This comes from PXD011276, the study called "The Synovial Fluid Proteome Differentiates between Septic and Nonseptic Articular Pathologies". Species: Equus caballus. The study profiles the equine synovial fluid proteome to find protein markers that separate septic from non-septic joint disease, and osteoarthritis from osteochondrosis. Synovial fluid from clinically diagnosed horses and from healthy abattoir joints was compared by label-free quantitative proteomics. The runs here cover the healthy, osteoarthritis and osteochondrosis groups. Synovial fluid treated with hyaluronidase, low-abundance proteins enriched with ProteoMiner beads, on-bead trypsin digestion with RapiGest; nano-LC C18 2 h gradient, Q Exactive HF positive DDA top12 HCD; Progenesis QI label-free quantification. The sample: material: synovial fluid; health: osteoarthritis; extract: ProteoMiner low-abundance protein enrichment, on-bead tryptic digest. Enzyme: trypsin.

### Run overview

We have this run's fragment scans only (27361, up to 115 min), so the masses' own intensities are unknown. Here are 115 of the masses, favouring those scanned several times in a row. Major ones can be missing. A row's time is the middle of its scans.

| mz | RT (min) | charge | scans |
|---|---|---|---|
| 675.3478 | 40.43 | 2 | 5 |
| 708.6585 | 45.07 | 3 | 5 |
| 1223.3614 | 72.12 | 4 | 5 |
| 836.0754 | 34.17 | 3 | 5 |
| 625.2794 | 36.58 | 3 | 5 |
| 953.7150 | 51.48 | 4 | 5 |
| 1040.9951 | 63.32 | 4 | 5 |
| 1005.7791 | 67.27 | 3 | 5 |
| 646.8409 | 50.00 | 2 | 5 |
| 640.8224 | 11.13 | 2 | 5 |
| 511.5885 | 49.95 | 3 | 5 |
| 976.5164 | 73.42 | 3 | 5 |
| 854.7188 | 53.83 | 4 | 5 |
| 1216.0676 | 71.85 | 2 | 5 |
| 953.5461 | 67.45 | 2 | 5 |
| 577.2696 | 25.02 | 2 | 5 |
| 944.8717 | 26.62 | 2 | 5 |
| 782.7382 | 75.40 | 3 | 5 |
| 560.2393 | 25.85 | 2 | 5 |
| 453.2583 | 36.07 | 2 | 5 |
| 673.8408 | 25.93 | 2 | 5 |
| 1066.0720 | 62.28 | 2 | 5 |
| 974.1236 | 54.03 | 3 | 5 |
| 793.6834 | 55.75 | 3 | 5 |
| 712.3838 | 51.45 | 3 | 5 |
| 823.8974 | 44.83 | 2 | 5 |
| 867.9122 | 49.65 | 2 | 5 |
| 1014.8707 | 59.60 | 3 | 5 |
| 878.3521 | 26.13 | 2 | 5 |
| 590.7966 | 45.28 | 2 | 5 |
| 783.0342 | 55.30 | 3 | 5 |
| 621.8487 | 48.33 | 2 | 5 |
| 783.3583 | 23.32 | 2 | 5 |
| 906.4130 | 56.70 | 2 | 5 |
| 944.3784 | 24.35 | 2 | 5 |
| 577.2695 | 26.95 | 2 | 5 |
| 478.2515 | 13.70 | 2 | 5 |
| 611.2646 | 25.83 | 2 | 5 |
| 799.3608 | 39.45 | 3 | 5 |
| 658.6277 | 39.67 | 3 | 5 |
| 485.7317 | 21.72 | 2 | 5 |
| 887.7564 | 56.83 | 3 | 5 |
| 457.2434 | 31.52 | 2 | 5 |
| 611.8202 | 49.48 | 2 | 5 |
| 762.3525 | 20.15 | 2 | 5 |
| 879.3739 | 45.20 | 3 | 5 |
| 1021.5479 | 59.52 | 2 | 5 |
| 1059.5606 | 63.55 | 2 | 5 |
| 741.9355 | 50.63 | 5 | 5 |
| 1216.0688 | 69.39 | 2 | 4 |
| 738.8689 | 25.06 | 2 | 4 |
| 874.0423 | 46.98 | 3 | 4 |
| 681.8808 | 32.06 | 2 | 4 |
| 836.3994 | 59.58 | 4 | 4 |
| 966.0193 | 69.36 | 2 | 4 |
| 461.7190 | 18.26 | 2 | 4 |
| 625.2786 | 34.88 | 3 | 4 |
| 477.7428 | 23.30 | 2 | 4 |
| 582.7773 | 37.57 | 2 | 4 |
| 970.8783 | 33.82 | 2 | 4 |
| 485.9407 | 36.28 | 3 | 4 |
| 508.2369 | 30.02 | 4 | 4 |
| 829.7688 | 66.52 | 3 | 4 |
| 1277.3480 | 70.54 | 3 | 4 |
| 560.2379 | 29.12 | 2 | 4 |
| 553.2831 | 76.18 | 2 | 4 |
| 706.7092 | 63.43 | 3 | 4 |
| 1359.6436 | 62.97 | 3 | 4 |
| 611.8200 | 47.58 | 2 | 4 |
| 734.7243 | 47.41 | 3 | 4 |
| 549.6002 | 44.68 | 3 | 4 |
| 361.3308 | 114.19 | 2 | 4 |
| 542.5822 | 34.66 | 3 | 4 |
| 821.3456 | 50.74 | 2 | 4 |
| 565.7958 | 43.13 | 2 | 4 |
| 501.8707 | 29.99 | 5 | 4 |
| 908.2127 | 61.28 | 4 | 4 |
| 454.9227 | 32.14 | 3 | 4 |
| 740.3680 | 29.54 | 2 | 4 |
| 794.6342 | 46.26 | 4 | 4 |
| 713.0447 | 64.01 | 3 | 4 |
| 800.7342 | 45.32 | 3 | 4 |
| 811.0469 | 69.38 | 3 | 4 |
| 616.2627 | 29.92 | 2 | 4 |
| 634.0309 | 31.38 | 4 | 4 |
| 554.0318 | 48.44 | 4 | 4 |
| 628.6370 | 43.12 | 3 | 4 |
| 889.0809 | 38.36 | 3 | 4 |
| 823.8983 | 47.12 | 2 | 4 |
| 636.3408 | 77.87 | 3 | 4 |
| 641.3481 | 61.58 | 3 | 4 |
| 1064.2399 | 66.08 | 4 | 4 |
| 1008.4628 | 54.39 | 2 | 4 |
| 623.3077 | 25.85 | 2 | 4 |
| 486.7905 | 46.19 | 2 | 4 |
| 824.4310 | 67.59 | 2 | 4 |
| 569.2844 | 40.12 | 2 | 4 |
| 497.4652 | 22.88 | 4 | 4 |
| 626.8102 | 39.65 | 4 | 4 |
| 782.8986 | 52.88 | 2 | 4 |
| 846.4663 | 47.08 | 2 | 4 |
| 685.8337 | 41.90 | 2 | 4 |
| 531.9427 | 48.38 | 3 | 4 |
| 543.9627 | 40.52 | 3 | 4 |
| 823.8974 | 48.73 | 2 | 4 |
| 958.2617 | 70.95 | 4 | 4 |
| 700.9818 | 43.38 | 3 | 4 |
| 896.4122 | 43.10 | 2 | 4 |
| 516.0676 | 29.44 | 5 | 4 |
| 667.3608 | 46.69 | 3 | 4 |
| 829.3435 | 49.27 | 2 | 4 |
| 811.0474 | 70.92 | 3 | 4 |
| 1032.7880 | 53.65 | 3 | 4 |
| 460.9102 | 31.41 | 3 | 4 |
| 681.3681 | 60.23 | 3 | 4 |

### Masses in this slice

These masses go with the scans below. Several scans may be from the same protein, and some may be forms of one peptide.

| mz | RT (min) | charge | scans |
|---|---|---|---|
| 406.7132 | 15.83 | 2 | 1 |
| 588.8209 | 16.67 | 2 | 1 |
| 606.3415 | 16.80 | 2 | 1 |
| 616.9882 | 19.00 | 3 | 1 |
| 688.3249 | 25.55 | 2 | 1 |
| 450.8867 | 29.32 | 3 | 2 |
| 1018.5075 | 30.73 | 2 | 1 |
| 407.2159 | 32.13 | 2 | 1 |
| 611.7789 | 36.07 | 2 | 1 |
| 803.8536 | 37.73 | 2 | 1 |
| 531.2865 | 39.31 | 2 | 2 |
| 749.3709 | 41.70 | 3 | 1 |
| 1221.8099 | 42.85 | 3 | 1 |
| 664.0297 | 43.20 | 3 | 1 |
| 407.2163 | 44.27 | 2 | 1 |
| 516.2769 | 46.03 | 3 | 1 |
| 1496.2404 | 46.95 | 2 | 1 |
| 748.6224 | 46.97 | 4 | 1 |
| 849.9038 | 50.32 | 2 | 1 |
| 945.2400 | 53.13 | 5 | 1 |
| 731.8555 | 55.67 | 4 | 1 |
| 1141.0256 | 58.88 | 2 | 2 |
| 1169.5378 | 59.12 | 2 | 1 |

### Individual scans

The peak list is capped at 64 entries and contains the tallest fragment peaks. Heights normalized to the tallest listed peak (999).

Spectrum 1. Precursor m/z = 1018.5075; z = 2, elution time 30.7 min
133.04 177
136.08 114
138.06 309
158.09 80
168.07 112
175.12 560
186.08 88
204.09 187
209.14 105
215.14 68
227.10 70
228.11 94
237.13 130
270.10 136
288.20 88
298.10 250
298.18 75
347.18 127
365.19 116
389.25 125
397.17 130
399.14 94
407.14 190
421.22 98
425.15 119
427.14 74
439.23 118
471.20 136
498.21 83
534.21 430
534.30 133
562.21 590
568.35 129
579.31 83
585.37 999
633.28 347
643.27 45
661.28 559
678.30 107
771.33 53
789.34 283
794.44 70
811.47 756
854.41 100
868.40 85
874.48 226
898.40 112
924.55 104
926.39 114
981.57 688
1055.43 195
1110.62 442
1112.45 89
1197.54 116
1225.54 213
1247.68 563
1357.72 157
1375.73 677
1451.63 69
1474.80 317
Fragment assignments: 175.12: y1+ | 288.20: y2+ | 389.25: y3+ | 585.37: y5+ | 811.47: y7+ | 924.55: y8+ | 981.57: y9+ | 1110.62: y10+ | 1247.68: y11+ | 1375.73: y12+ | 1474.80: y13+ | 425.15: b3+ | 562.21: b4+ | 661.28: b5+ | 789.34: b6+ | 926.39: b7+ | 1055.43: b8+ | 1112.45: b9+ | 1225.54: b10+ | 1451.63: b12+ | 158.09: y1-NH3+ | 568.35: y5-NH3+ | 794.44: y7-NH3+ | 1357.72: y12-H2O+ | 407.14: b3-H2O+ | 643.27: b5-H2O+ | 771.33: b6-H2O+ | 534.21: a4+ | 633.28: a5+ | 898.40: a7+ | 1197.54: a10+ | 209.14: int(HV-CO) | 215.14: int(TL) | 227.10: int(PE) | 237.13: int(HV) | 270.10: int(C(+57.02)H-CO) | 298.10: int(C(+57.02)H) | 298.18: int(PVT) | 365.19: int(HVQ) | 397.17: int(C(+57.02)HV) | 399.14: int(TC(+57.02)H) | 498.21: int(TC(+57.02)HV) | 133.04: C(cam) immonium | 136.08: Y immonium
Leading candidate: YTC(+57.02)HVQHEGLPEPVTLR, 99%

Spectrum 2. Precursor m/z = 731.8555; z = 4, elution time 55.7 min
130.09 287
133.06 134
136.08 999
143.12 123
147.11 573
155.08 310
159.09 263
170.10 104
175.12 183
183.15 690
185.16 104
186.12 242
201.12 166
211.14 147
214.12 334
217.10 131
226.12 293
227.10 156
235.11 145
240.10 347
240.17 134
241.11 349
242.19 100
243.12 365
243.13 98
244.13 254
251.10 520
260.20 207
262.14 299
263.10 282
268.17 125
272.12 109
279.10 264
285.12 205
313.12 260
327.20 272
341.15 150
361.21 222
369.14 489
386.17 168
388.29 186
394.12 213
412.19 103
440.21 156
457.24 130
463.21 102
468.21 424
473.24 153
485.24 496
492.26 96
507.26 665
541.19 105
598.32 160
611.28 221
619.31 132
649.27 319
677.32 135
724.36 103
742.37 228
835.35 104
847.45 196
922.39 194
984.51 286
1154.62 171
Fragment assignments: 147.11: y1+ | 260.20: y2+ | 388.29: y3+ | 847.45: y7+ | 984.51: y8+ | 1154.62: y10+ | 272.12: b3+ | 386.17: b4+ | 485.24: b5+ | 598.32: b6+ | 742.37: b8+ | 130.09: y1-NH3+ | 242.19: y2-H2O+ | 369.14: b4-NH3+ | 468.21: b5-NH3+ | 724.36: b8-H2O+ | 244.13: a3+ | 457.24: a5+ | 268.17: int(GPI) | 327.20: int(NVI) | 394.12: int(DYD) | 473.24: int(PIFD) | 541.19: int(FDYD) | 136.08: Y immonium
Leading candidate: N(+0.98)GVNVISGPIFDYDYDGLHDTQDKIK, 90%

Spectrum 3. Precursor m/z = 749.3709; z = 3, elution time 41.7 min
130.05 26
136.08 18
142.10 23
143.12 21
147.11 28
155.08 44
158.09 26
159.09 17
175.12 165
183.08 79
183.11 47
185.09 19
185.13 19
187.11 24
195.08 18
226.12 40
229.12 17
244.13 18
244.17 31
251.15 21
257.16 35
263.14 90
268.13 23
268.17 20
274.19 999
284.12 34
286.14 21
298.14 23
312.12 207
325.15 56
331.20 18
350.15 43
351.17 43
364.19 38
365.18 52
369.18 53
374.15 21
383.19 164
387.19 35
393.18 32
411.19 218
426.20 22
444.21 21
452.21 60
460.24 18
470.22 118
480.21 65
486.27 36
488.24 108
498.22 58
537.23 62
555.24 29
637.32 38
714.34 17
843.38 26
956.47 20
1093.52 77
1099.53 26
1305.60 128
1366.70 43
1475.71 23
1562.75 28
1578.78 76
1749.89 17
Fragment assignments: 175.12: y1+ | 274.19: y2+ | 486.27: y4+ | 1366.70: y11+ | 1578.78: y13+ | 183.08: b2+ | 312.12: b3+ | 411.19: b4+ | 498.22: b5+ | 555.24: b6+ | 158.09: y1-NH3+ | 257.16: y2-NH3+ | 1099.53: y9-NH3+ | 393.18: b4-H2O+ | 480.21: b5-H2O+ | 537.23: b6-H2O+ | 155.08: a2+ | 284.12: a3+ | 383.19: a4+ | 470.22: a5+ | 187.11: int(VS) | 226.12: int(VSG-H2O) | 229.12: int(EV) | 244.13: int(VSG) | 251.15: int(HL) | 268.17: int(GIP) | 350.15: int(PDH) | 387.19: int(AEVS)
Leading candidate: (-17.03)-QAEVSGIPDHLTNC(+57.02)VRPDVR, 99%

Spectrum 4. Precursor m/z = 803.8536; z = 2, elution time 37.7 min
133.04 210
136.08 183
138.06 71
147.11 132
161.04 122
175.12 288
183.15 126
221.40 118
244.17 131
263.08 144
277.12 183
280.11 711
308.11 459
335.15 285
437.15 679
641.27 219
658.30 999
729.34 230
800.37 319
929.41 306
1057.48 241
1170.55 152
Fragment assignments: 175.12: y1+ | 335.15: y2+ | 658.30: y5+ | 729.34: y6+ | 800.37: y7+ | 929.41: y8+ | 1057.48: y9+ | 1170.55: y10+ | 308.11: b2+ | 437.15: b3+ | 641.27: y5-NH3+ | 133.04: a1+ | 280.11: a2+ | 277.12: int(FE)
Leading candidate: C(+57.02)FELQEAAPPEC(+57.02)R, 99%

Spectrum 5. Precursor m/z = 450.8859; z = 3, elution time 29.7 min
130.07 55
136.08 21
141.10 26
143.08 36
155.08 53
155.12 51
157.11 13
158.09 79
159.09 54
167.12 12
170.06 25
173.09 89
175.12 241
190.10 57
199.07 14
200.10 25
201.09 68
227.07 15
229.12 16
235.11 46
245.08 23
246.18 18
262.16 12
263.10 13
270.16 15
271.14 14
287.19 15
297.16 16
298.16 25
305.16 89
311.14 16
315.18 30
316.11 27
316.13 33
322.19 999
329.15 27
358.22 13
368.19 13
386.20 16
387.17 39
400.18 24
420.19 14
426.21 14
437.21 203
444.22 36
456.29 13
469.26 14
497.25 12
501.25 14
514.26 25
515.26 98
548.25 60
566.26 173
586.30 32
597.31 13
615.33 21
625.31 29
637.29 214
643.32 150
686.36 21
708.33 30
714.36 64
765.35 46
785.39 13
Fragment assignments: 175.12: y1+ | 322.19: y2+ | 437.21: y3+ | 566.26: y4+ | 637.29: y5+ | 708.33: y6+ | 765.35: y7+ | 315.18: b2+ | 158.09: b2++ | 444.22: b3+ | 515.26: b4+ | 586.30: b5+ | 643.32: b6+ | 714.36: b7+ | 785.39: b8+ | 157.11: y1-H2O+ | 305.16: y2-NH3+ | 420.19: y3-NH3+ | 548.25: y4-H2O+ | 298.16: b2-NH3+ | 426.21: b3-H2O+ | 497.25: b4-H2O+ | 625.31: b6-H2O+ | 287.19: a2+ | 615.33: a6+ | 686.36: a7+ | 143.08: int(AA) | 173.09: int(EA-CO) | 200.10: int(AAG) | 201.09: int(EA) | 227.07: int(ED-H2O) | 235.11: int(DF-CO) | 245.08: int(ED) | 263.10: int(DF) | 271.14: int(AAGA) | 316.13: int(WE) | 329.15: int(EAAG) | 387.17: int(WEA) | 159.09: W immonium
Leading candidate: KWEAAGAAEDFR, 99%

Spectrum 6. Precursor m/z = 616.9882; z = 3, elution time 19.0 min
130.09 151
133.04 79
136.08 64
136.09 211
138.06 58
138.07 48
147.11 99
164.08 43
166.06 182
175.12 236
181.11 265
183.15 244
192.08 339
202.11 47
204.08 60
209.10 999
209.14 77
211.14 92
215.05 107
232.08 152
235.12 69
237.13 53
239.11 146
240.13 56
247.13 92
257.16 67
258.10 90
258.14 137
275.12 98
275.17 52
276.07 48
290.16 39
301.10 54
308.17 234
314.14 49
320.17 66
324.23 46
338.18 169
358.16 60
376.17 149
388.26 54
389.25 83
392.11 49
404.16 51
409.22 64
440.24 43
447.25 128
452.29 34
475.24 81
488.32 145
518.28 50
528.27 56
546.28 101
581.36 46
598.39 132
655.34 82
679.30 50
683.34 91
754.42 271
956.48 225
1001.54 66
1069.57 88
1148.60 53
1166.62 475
Fragment assignments: 175.12: y1+ | 389.25: y3+ | 488.32: y4+ | 754.42: y6+ | 956.48: y8+ | 1069.57: y9+ | 1166.62: y10+ | 209.10: b2+ | 308.17: b3+ | 409.22: b4+ | 546.28: b5+ | 683.34: b6+ | 1148.60: y10-H2O+ | 290.16: b3-H2O+ | 528.27: b5-H2O+ | 181.11: a2+ | 518.28: a5+ | 655.34: a6+ | 183.15: int(PI-CO) | 209.14: int(HV-CO) | 211.14: int(PI) | 235.12: int(HP) | 237.13: int(HV) | 239.11: int(TH) | 247.13: int(HH-CO) | 275.12: int(HH) | 320.17: int(HVT-H2O) | 338.18: int(HVT) | 358.16: int(THH-H2O) | 376.17: int(THH) | 475.24: int(HVTH) | 679.30: int(PISDHE)
Leading candidate: AHVTHHPISDHEVTLR, 99%
Further peaks fit a co-eluting peptide: AC(+57.02)C(+57.02)DKPLLQK, charge 2, m/z 616.81; its peaks: 147.11: y1+ | 232.08: b2+ | 275.17: y2+ | 388.26: y3+ | 392.11: b3+ | 598.39: y5+ | 1001.54: y8+

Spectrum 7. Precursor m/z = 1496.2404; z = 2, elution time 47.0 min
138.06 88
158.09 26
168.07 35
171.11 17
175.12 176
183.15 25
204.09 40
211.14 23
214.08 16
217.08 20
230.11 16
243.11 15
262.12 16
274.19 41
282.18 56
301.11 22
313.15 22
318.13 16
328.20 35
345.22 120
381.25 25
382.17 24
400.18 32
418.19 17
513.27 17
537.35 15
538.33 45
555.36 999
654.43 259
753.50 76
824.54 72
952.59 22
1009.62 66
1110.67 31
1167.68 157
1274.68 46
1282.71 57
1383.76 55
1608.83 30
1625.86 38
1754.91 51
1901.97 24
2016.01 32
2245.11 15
Fragment assignments: 175.12: y1+ | 274.19: y2+ | 345.22: y3+ | 555.36: y5+ | 654.43: y6+ | 753.50: y7+ | 824.54: y8+ | 952.59: y9+ | 1009.62: y10+ | 1110.67: y11+ | 1167.68: y12+ | 1282.71: y13+ | 1383.76: y14+ | 1625.86: y16+ | 1754.91: y17+ | 1901.97: y18+ | 2016.01: y19+ | 2245.11: y21+ | 158.09: y1-NH3+ | 328.20: y3-NH3+ | 538.33: y5-NH3+ | 1608.83: y16-NH3+ | 513.27: b6-H2O+ | 171.11: int(AV) | 183.15: int(PI-CO) | 211.14: int(PI) | 217.08: int(SE) | 230.11: int(TQ) | 243.11: int(QN) | 262.12: int(NF) | 282.18: int(PIA) | 318.13: int(SET) | 381.25: int(VPIA)
Leading candidate: LSSGSVSETQNFEQNTDGTGQAVVPIAVR, 75% / something unlisted, 25%

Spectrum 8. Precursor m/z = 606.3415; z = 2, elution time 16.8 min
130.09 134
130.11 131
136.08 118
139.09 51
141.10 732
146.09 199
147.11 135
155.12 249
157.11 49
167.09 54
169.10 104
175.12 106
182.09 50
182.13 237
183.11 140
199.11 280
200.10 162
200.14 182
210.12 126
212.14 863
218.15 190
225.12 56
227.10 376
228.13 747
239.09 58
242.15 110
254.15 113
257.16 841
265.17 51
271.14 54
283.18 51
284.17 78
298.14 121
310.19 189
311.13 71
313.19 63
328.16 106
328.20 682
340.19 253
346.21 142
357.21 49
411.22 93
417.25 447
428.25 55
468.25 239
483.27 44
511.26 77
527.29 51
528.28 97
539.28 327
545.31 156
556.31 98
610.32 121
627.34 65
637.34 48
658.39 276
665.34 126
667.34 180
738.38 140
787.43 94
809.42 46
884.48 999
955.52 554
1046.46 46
Fragment assignments: 147.11: y1+ | 218.15: y2+ | 346.21: y3+ | 417.25: y4+ | 545.31: y5+ | 658.39: y6+ | 787.43: y7+ | 884.48: y8+ | 955.52: y9+ | 257.16: b2+ | 328.20: b3+ | 130.09: y1-NH3+ | 200.14: y2-H2O+ | 528.28: y5-NH3+ | 310.19: b3-H2O+ | 271.14: int(AQA) | 298.14: int(APE) | 313.19: int(LQA) | 328.16: int(QAQ) | 340.19: int(PEL) | 411.22: int(APEL) | 468.25: int(PELQ) | 539.28: int(PELQA) | 667.34: int(PELQAQ)
Leading candidate: (+57.02)-AKAPELQAQAK, 70% / something unlisted, 30%

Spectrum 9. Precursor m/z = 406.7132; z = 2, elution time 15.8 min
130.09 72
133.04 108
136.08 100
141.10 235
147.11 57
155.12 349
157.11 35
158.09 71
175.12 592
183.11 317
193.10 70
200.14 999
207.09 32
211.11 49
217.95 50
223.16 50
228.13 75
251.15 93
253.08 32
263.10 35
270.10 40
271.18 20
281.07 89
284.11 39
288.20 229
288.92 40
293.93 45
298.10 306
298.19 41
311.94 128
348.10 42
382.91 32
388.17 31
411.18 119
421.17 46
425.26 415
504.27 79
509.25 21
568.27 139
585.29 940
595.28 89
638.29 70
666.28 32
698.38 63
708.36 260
Fragment assignments: 175.12: y1+ | 288.20: y2+ | 425.26: y3+ | 585.29: y4+ | 698.38: y5+ | 228.13: b3+ | 388.17: b4+ | 157.11: y1-H2O+ | 158.09: y1-NH3+ | 271.18: y2-NH3+ | 568.27: y4-NH3+ | 200.14: a3+ | 223.16: int(HL-CO) | 251.15: int(HL) | 270.10: int(C(+57.02)H-CO) | 298.10: int(C(+57.02)H) | 411.18: int(LC(+57.02)H) | 133.04: C(cam) immonium
Leading candidate: GGLC(+57.02)HLR, 99%

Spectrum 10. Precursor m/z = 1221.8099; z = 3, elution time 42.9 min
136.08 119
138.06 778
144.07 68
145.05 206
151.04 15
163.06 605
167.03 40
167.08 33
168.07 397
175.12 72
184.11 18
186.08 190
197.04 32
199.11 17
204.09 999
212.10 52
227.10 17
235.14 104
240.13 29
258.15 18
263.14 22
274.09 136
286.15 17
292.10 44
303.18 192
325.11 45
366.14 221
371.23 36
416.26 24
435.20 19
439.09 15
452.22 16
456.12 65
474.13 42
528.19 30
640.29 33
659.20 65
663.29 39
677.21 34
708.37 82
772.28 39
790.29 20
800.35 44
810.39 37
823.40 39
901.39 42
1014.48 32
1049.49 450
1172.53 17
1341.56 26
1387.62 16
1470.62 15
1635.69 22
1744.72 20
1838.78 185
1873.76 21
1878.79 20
Fragment assignments: none made
Leading candidate: unknown

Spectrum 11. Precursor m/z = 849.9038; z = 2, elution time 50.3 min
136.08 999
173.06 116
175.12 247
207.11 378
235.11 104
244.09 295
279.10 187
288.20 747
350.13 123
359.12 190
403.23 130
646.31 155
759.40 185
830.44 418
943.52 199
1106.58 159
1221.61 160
Fragment assignments: 175.12: y1+ | 288.20: y2+ | 403.23: y3+ | 646.31: y5+ | 759.40: y6+ | 830.44: y7+ | 943.52: y8+ | 1106.58: y9+ | 1221.61: y10+ | 235.11: b2+ | 350.13: b3+ | 207.11: a2+ | 173.06: int(DG) | 244.09: int(NE) | 279.10: int(YD) | 359.12: int(NED) | 136.08: Y immonium
Leading candidate: AYDGADYIALNEDLR, 50% / AYDGADYLALNEDLR, 50%
Mass alone cannot separate the I and L versions.

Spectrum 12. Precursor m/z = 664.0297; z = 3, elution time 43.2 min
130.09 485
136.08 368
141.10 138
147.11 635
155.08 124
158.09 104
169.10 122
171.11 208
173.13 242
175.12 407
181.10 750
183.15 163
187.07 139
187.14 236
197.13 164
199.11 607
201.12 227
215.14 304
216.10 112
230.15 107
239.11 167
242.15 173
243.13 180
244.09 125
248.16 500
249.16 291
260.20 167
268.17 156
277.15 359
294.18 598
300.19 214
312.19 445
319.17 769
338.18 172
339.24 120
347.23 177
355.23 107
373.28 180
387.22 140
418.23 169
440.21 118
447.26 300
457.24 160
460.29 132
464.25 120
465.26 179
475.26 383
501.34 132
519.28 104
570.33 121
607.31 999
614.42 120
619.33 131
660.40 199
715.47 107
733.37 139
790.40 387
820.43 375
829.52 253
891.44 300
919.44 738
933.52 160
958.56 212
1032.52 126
Fragment assignments: 147.11: y1+ | 260.20: y2+ | 373.28: y3+ | 187.14: y3++ | 501.34: y4+ | 614.42: y5+ | 715.47: y6+ | 829.52: y7+ | 958.56: y8+ | 820.43: y17++ | 465.26: b5+ | 619.33: b7+ | 733.37: b9+ | 790.40: b10+ | 919.44: b11+ | 1032.52: b12+ | 130.09: y1-NH3+ | 891.44: a11+ | 244.09: int(GGE) | 355.23: int(LQL) | 457.24: int(NTLQ)
Leading candidate: RPPGGPGGGGELENTLQLIK, 99%

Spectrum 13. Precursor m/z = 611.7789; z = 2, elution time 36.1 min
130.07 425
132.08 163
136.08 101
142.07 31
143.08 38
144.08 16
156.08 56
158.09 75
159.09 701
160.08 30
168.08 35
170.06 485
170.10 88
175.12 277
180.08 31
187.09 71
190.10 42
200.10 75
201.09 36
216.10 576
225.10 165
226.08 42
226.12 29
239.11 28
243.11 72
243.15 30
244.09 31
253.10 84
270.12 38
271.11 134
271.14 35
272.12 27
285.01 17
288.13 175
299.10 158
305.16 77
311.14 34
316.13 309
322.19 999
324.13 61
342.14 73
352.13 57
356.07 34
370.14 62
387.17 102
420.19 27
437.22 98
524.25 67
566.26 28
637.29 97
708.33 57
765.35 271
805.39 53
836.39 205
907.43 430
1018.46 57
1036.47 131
Against scan 5, this peptide measures about 128.09 Da lighter. Recurring here: that scan's y1+, y2+, y3+, y4+, y5+, y6+ and y7+. Shifted by that mass: scan 5's b3+ to 316.13 (b2+ here), b4+ to 387.17 (b3+ here).
Fragment assignments: 175.12: y1+ | 322.19: y2+ | 437.22: y3+ | 566.26: y4+ | 637.29: y5+ | 708.33: y6+ | 765.35: y7+ | 836.39: y8+ | 907.43: y9+ | 1036.47: y10+ | 316.13: b2+ | 387.17: b3+ | 158.09: y1-NH3+ | 305.16: y2-NH3+ | 420.19: y3-NH3+ | 1018.46: y10-H2O+ | 288.13: a2+ | 143.08: int(AA) | 200.10: int(AAG) | 201.09: int(EA) | 271.14: int(AAGA) | 272.12: int(EAA) | 159.09: W immonium
Leading candidate: WEAAGAAEDFR, 99%

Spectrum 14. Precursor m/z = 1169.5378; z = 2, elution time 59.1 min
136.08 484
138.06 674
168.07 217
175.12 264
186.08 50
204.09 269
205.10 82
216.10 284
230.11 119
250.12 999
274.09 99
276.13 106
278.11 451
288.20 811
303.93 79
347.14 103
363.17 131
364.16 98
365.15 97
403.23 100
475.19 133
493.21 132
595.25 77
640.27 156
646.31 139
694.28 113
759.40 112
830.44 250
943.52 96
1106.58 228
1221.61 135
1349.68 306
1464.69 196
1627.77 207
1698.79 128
Fragment assignments: 175.12: y1+ | 288.20: y2+ | 403.23: y3+ | 646.31: y5+ | 759.40: y6+ | 830.44: y7+ | 943.52: y8+ | 1106.58: y9+ | 1221.61: y10+ | 1349.68: y12+ | 1464.69: y13+ | 1627.77: y14+ | 1698.79: y15+ | 278.11: b2+ | 365.15: b3+ | 493.21: b4+ | 640.27: b5+ | 347.14: b3-H2O+ | 475.19: b4-H2O+ | 694.28: b6-NH3+ | 250.12: a2+ | 216.10: int(SQ) | 276.13: int(QF) | 363.17: int(SQF) | 136.08: Y immonium
Leading candidate: (+57.02)-GYSQFAYDGADYIALNEDLR, 70% / something unlisted, 30%

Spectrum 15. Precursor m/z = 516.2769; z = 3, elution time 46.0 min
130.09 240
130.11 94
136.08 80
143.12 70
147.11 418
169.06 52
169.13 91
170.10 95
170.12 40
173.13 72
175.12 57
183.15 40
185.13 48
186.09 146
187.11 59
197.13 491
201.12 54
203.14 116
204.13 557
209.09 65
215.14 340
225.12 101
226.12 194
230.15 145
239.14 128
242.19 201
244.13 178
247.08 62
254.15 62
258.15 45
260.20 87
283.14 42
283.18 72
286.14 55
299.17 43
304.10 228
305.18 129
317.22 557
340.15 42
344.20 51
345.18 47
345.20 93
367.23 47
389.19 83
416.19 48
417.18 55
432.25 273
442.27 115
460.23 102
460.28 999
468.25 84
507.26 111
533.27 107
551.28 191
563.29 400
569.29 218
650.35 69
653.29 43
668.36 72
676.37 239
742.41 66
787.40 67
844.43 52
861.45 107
Fragment assignments: 147.11: y1+ | 260.20: y2+ | 317.22: y3+ | 432.25: y4+ | 563.29: y5+ | 676.37: y6+ | 861.45: y8+ | 130.09: y1-NH3+ | 242.19: y2-H2O+ | 787.40: y7-NH3+ | 844.43: y8-NH3+ | 225.12: b2-H2O+ | 340.15: b3-H2O+ | 468.25: b4-H2O+ | 569.29: b5-H2O+ | 668.36: b6-H2O+ | 215.14: a2+ | 258.15: int(TVG) | 286.14: int(DGL) | 299.17: int(GQL) | 304.10: int(MDG) | 345.18: int(DKT) | 417.18: int(LMDG)
Leading candidate: EIDKTVGQLMDGLK, 99%

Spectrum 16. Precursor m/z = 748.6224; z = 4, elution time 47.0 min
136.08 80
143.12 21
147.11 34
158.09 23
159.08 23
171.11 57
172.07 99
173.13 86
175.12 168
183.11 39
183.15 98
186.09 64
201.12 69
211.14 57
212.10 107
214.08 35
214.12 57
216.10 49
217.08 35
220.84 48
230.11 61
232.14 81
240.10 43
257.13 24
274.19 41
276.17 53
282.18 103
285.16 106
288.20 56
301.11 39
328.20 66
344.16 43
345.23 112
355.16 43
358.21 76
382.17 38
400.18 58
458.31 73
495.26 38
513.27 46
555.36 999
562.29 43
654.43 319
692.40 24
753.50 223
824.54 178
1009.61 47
Fragment assignments: 175.12: y1+ | 274.19: y2+ | 345.23: y3+ | 458.31: y4+ | 555.36: y5+ | 654.43: y6+ | 753.50: y7+ | 824.54: y8+ | 1009.61: y10+ | 201.12: b2+ | 158.09: y1-NH3+ | 328.20: y3-NH3+ | 183.11: b2-H2O+ | 513.27: b6-H2O+ | 173.13: a2+ | 143.12: int(AV-CO) | 159.08: int(GT) | 171.11: int(AV) | 183.15: int(PI-CO) | 186.09: int(GQ) | 211.14: int(PI) | 212.10: int(TQ-H2O) | 216.10: int(NT) | 217.08: int(SE) | 230.11: int(TQ) | 257.13: int(GQA) | 282.18: int(PIA) | 344.16: int(TQN)
Leading candidate: LSSGSVSETQNFEQNTDGTGQAVVPIAVR, 40% / something unlisted, 60%

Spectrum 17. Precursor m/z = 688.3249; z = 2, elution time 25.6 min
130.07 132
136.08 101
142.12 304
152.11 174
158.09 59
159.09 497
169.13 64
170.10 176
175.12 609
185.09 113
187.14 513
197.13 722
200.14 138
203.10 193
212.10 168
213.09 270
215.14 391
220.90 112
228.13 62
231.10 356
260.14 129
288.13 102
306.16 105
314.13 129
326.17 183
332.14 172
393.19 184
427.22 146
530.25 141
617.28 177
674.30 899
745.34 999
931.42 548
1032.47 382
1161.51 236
Fragment assignments: 175.12: y1+ | 306.16: y2+ | 393.19: y3+ | 530.25: y4+ | 617.28: y5+ | 674.30: y6+ | 745.34: y7+ | 931.42: y8+ | 1032.47: y9+ | 1161.51: y10+ | 215.14: b2+ | 158.09: y1-NH3+ | 197.13: b2-H2O+ | 326.17: b3-H2O+ | 427.22: b4-H2O+ | 187.14: a2+ | 203.10: int(TE-CO) | 213.09: int(TE-H2O) | 231.10: int(TE) | 260.14: int(TW-CO) | 288.13: int(TW) | 314.13: int(TET-H2O) | 332.14: int(TET) | 159.09: W immonium
Leading candidate: LTETWAGSHSMR, 99%

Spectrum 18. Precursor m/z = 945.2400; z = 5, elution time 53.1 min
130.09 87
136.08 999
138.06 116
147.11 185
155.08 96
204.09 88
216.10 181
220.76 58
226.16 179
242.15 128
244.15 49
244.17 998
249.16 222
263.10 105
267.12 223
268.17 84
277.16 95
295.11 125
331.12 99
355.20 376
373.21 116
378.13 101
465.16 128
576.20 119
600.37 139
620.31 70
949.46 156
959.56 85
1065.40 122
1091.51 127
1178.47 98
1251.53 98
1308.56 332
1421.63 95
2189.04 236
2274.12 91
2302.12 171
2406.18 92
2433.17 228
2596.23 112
Fragment assignments: 147.11: y1+ | 244.17: y2+ | 373.21: y3+ | 600.37: y5+ | 1091.51: y9+ | 1251.53: y10+ | 1308.56: y11+ | 1421.63: y12+ | 216.10: b2+ | 620.31: b5+ | 949.46: b8+ | 2189.04: b19+ | 2302.12: b20+ | 2433.17: b21+ | 2596.23: b22+ | 130.09: y1-NH3+ | 226.16: y2-H2O+ | 355.20: y3-H2O+ | 155.08: int(PG) | 242.15: int(LQ) | 249.16: int(YL-CO) | 263.10: int(DF) | 267.12: int(MY-CO) | 268.17: int(PGI) | 277.16: int(YL) | 295.11: int(MY) | 331.12: int(QSD) | 378.13: int(DFD) | 465.16: int(SDFD) | 136.08: Y immonium
Leading candidate: TNTFRPTMPEEVTRPNYPGIMYLQSDFDLGC(+57.02)TC(+57.02)DDKVEPK, 90%

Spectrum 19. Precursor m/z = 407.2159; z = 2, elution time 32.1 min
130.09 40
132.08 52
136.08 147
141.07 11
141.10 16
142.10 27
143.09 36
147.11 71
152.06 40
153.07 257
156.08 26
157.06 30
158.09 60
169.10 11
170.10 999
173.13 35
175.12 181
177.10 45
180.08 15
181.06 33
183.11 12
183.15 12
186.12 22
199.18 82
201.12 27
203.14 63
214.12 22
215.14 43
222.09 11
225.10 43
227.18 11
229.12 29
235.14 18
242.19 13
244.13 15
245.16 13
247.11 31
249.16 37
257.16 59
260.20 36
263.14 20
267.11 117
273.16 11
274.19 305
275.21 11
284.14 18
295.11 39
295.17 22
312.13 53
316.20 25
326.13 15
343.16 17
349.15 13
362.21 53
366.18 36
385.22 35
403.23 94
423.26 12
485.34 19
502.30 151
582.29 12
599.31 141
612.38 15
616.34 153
Fragment assignments: 175.12: y1+ | 274.19: y2+ | 502.30: y4+ | 295.17: y5++ | 225.10: b2+ | 312.13: b3+ | 158.09: y1-NH3+ | 257.16: y2-NH3+ | 284.14: a3+
Leading candidate: SHSDLVR, 85% / something unlisted, 15%

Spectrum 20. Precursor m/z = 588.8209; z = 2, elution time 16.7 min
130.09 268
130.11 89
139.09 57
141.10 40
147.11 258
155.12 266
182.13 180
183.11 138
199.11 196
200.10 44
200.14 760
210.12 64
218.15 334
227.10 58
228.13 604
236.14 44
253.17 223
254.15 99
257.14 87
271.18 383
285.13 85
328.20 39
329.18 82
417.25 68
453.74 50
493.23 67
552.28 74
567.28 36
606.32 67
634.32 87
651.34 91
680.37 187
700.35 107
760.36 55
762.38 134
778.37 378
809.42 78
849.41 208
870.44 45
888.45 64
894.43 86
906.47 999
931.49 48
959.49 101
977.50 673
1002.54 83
Fragment assignments: none made
Leading candidate: no confident match

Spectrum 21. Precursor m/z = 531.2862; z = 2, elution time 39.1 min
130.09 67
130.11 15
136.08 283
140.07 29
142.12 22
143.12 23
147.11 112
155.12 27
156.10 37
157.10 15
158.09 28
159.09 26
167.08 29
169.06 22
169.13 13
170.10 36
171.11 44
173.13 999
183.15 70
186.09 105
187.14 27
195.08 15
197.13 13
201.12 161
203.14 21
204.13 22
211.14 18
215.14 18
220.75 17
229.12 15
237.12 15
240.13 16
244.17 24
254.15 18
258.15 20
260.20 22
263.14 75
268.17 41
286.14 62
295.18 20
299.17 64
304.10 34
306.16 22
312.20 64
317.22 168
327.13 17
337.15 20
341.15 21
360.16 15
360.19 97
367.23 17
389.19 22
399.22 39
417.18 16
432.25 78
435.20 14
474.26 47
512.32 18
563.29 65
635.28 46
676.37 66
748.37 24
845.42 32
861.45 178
Against scan 15, the neutral mass is about 485.25 Da lighter. The peaks in common include scan 15's y1+, y2+, y3+, y4+, y5+, y6+ and y8+.
Fragment assignments: 147.11: y1+ | 260.20: y2+ | 317.22: y3+ | 432.25: y4+ | 563.29: y5+ | 676.37: y6+ | 861.45: y8+ | 201.12: b2+ | 258.15: b3+ | 130.09: y1-NH3+ | 240.13: b3-H2O+ | 173.13: a2+ | 143.12: int(GL-CO) | 157.10: int(VG) | 158.09: int(GQ-CO) | 171.11: int(GL) | 186.09: int(GQ) | 286.14: int(DGL) | 299.17: int(GQL) | 304.10: int(MDG) | 360.16: int(LMD) | 417.18: int(LMDG)
Leading candidate: TVGQLMDGLK, 99%

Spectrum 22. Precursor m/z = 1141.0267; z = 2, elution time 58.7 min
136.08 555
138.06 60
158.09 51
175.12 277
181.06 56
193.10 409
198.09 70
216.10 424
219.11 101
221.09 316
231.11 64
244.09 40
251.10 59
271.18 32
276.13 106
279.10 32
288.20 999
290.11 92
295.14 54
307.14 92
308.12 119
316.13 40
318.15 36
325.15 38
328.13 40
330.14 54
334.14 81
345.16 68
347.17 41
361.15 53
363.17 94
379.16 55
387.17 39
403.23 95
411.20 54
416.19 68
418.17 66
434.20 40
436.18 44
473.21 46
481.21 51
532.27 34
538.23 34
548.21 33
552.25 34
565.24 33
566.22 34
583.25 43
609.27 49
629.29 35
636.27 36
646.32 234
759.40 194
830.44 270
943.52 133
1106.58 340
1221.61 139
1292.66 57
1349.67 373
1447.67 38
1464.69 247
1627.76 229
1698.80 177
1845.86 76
Fragment assignments: 175.12: y1+ | 288.20: y2+ | 403.23: y3+ | 532.27: y4+ | 646.32: y5+ | 759.40: y6+ | 830.44: y7+ | 943.52: y8+ | 1106.58: y9+ | 1221.61: y10+ | 1292.66: y11+ | 1349.67: y12+ | 1464.69: y13+ | 1627.76: y14+ | 1698.80: y15+ | 1845.86: y16+ | 221.09: b2+ | 308.12: b3+ | 436.18: b4+ | 583.25: b5+ | 158.09: y1-NH3+ | 271.18: y2-NH3+ | 629.29: y5-NH3+ | 1447.67: y13-NH3+ | 290.11: b3-H2O+ | 418.17: b4-H2O+ | 565.24: b5-H2O+ | 566.22: b5-NH3+ | 636.27: b6-H2O+ | 193.10: a2+ | 198.09: int(SQ-H2O) | 216.10: int(SQ) | 219.11: int(FA) | 244.09: int(NE) | 251.10: int(YS) | 276.13: int(QF) | 279.10: int(YD) | 345.16: int(SQF-H2O) | 347.17: int(QFA) | 361.15: int(YSQ-H2O) | 363.17: int(SQF) | 379.16: int(YSQ) | 434.20: int(SQFA) | 136.08: Y immonium
Leading candidate: GYSQFAYDGADYIALNEDLR, 99%

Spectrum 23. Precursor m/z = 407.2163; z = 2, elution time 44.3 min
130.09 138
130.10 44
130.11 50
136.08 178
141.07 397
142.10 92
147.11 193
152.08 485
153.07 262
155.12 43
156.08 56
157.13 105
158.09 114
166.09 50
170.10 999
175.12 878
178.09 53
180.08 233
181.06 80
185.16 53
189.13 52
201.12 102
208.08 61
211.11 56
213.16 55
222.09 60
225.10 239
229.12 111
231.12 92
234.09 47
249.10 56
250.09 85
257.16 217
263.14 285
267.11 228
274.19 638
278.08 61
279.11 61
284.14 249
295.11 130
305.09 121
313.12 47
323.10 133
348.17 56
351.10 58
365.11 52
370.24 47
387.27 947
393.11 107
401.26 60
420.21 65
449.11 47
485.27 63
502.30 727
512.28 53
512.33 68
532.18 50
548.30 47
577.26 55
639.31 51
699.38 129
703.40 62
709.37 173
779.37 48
Same precursor as scan 19, but 12 min later. The peaks in common include scan 19's y1+, y2+ and y4+.
Fragment assignments: 175.12: y1+ | 274.19: y2+ | 387.27: y3+ | 502.30: y4+ | 639.31: b6+ | 158.09: y1-NH3+ | 257.16: y2-NH3+ | 370.24: y3-NH3+ | 485.27: y4-NH3+ | 709.37: y6-NH3+ | 185.16: int(LV-CO) | 201.12: int(DL-CO) | 213.16: int(LV) | 229.12: int(DL)
Leading candidate: SHSDLVR, 99%

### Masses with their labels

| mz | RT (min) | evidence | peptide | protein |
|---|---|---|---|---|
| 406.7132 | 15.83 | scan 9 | GGLC(+57.02)HLR | GPRIN2 |
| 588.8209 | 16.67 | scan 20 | not assigned | - |
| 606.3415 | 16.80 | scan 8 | (+57.02)-AKAPELQAQAK (uncertain) | a variant or close relative of APOA2, if the peptide is right |
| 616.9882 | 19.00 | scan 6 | AHVTHHPISDHEVTLR | Ig-like domain-containing protein (A0A3Q2HJE2) |
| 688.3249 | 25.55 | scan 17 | LTETWAGSHSMR | Ig-like domain-containing protein (A0A3Q2HJE2) |
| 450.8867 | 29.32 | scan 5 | KWEAAGAAEDFR | a variant or close relative of Ig-like domain-containing protein (A0A3Q2HJE2) |
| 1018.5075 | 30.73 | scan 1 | YTC(+57.02)HVQHEGLPEPVTLR | a variant or close relative of Ig-like domain-containing protein (A0A3Q2HJE2) |
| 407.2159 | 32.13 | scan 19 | SHSDLVR | GPRIN2 |
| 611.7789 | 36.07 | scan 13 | WEAAGAAEDFR | a variant or close relative of Ig-like domain-containing protein (A0A3Q2HJE2) |
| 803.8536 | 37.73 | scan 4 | C(+57.02)FELQEAAPPEC(+57.02)R | ENPP2 |
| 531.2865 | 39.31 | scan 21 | TVGQLMDGLK | ENPP2 |
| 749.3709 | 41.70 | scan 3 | (-17.03)-QAEVSGIPDHLTNC(+57.02)VRPDVR | ENPP2 |
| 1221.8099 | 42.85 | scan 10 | not assigned | - |
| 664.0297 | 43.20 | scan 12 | RPPGGPGGGGELENTLQLIK | OLFML3 |
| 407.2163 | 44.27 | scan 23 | SHSDLVR | GPRIN2 |
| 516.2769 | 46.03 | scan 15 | EIDKTVGQLMDGLK | ENPP2 |
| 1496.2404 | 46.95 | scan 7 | LSSGSVSETQNFEQNTDGTGQAVVPIAVR (uncertain) | - |
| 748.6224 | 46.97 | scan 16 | LSSGSVSETQNFEQNTDGTGQAVVPIAVR (only a guess) | - |
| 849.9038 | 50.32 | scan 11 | AYDGADYIALNEDLR (I or L uncertain) | Ig-like domain-containing protein (A0A3Q2HJE2) |
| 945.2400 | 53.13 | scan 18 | TNTFRPTMPEEVTRPNYPGIMYLQSDFDLGC(+57.02)TC(+57.02)DDKVEPK | ENPP2 |
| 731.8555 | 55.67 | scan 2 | N(+0.98)GVNVISGPIFDYDYDGLHDTQDKIK | ENPP2 |
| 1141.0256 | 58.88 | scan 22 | GYSQFAYDGADYIALNEDLR | a variant or close relative of Ig-like domain-containing protein (A0A3Q2HJE2) |
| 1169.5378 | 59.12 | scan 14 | (+57.02)-GYSQFAYDGADYIALNEDLR (uncertain) | a variant or close relative of Ig-like domain-containing protein (A0A3Q2HJE2), if the peptide is right |

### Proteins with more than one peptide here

- Scans 1, 5, 6, 11, 13, 17 and 22: 7 peptides of Ig-like domain-containing protein (A0A3Q2HJE2) or of its close relatives. Scan 14 may belong here too.
- Scans 2, 3, 4, 15, 18 and 21: 6 peptides of Autotaxin (ENPP2, A0A3Q2H8V4). These scans cover residues 70-82, 338-351, 544-583, 671-690 and 761-786 of its 895 residues.
- Scans 9, 19 and 23: 2 peptides of G protein regulated inducer of neurite outgrowth 2 (GPRIN2, A0A9L0TKR1). These scans cover residues 107-113 and 123-129 of its 460 residues.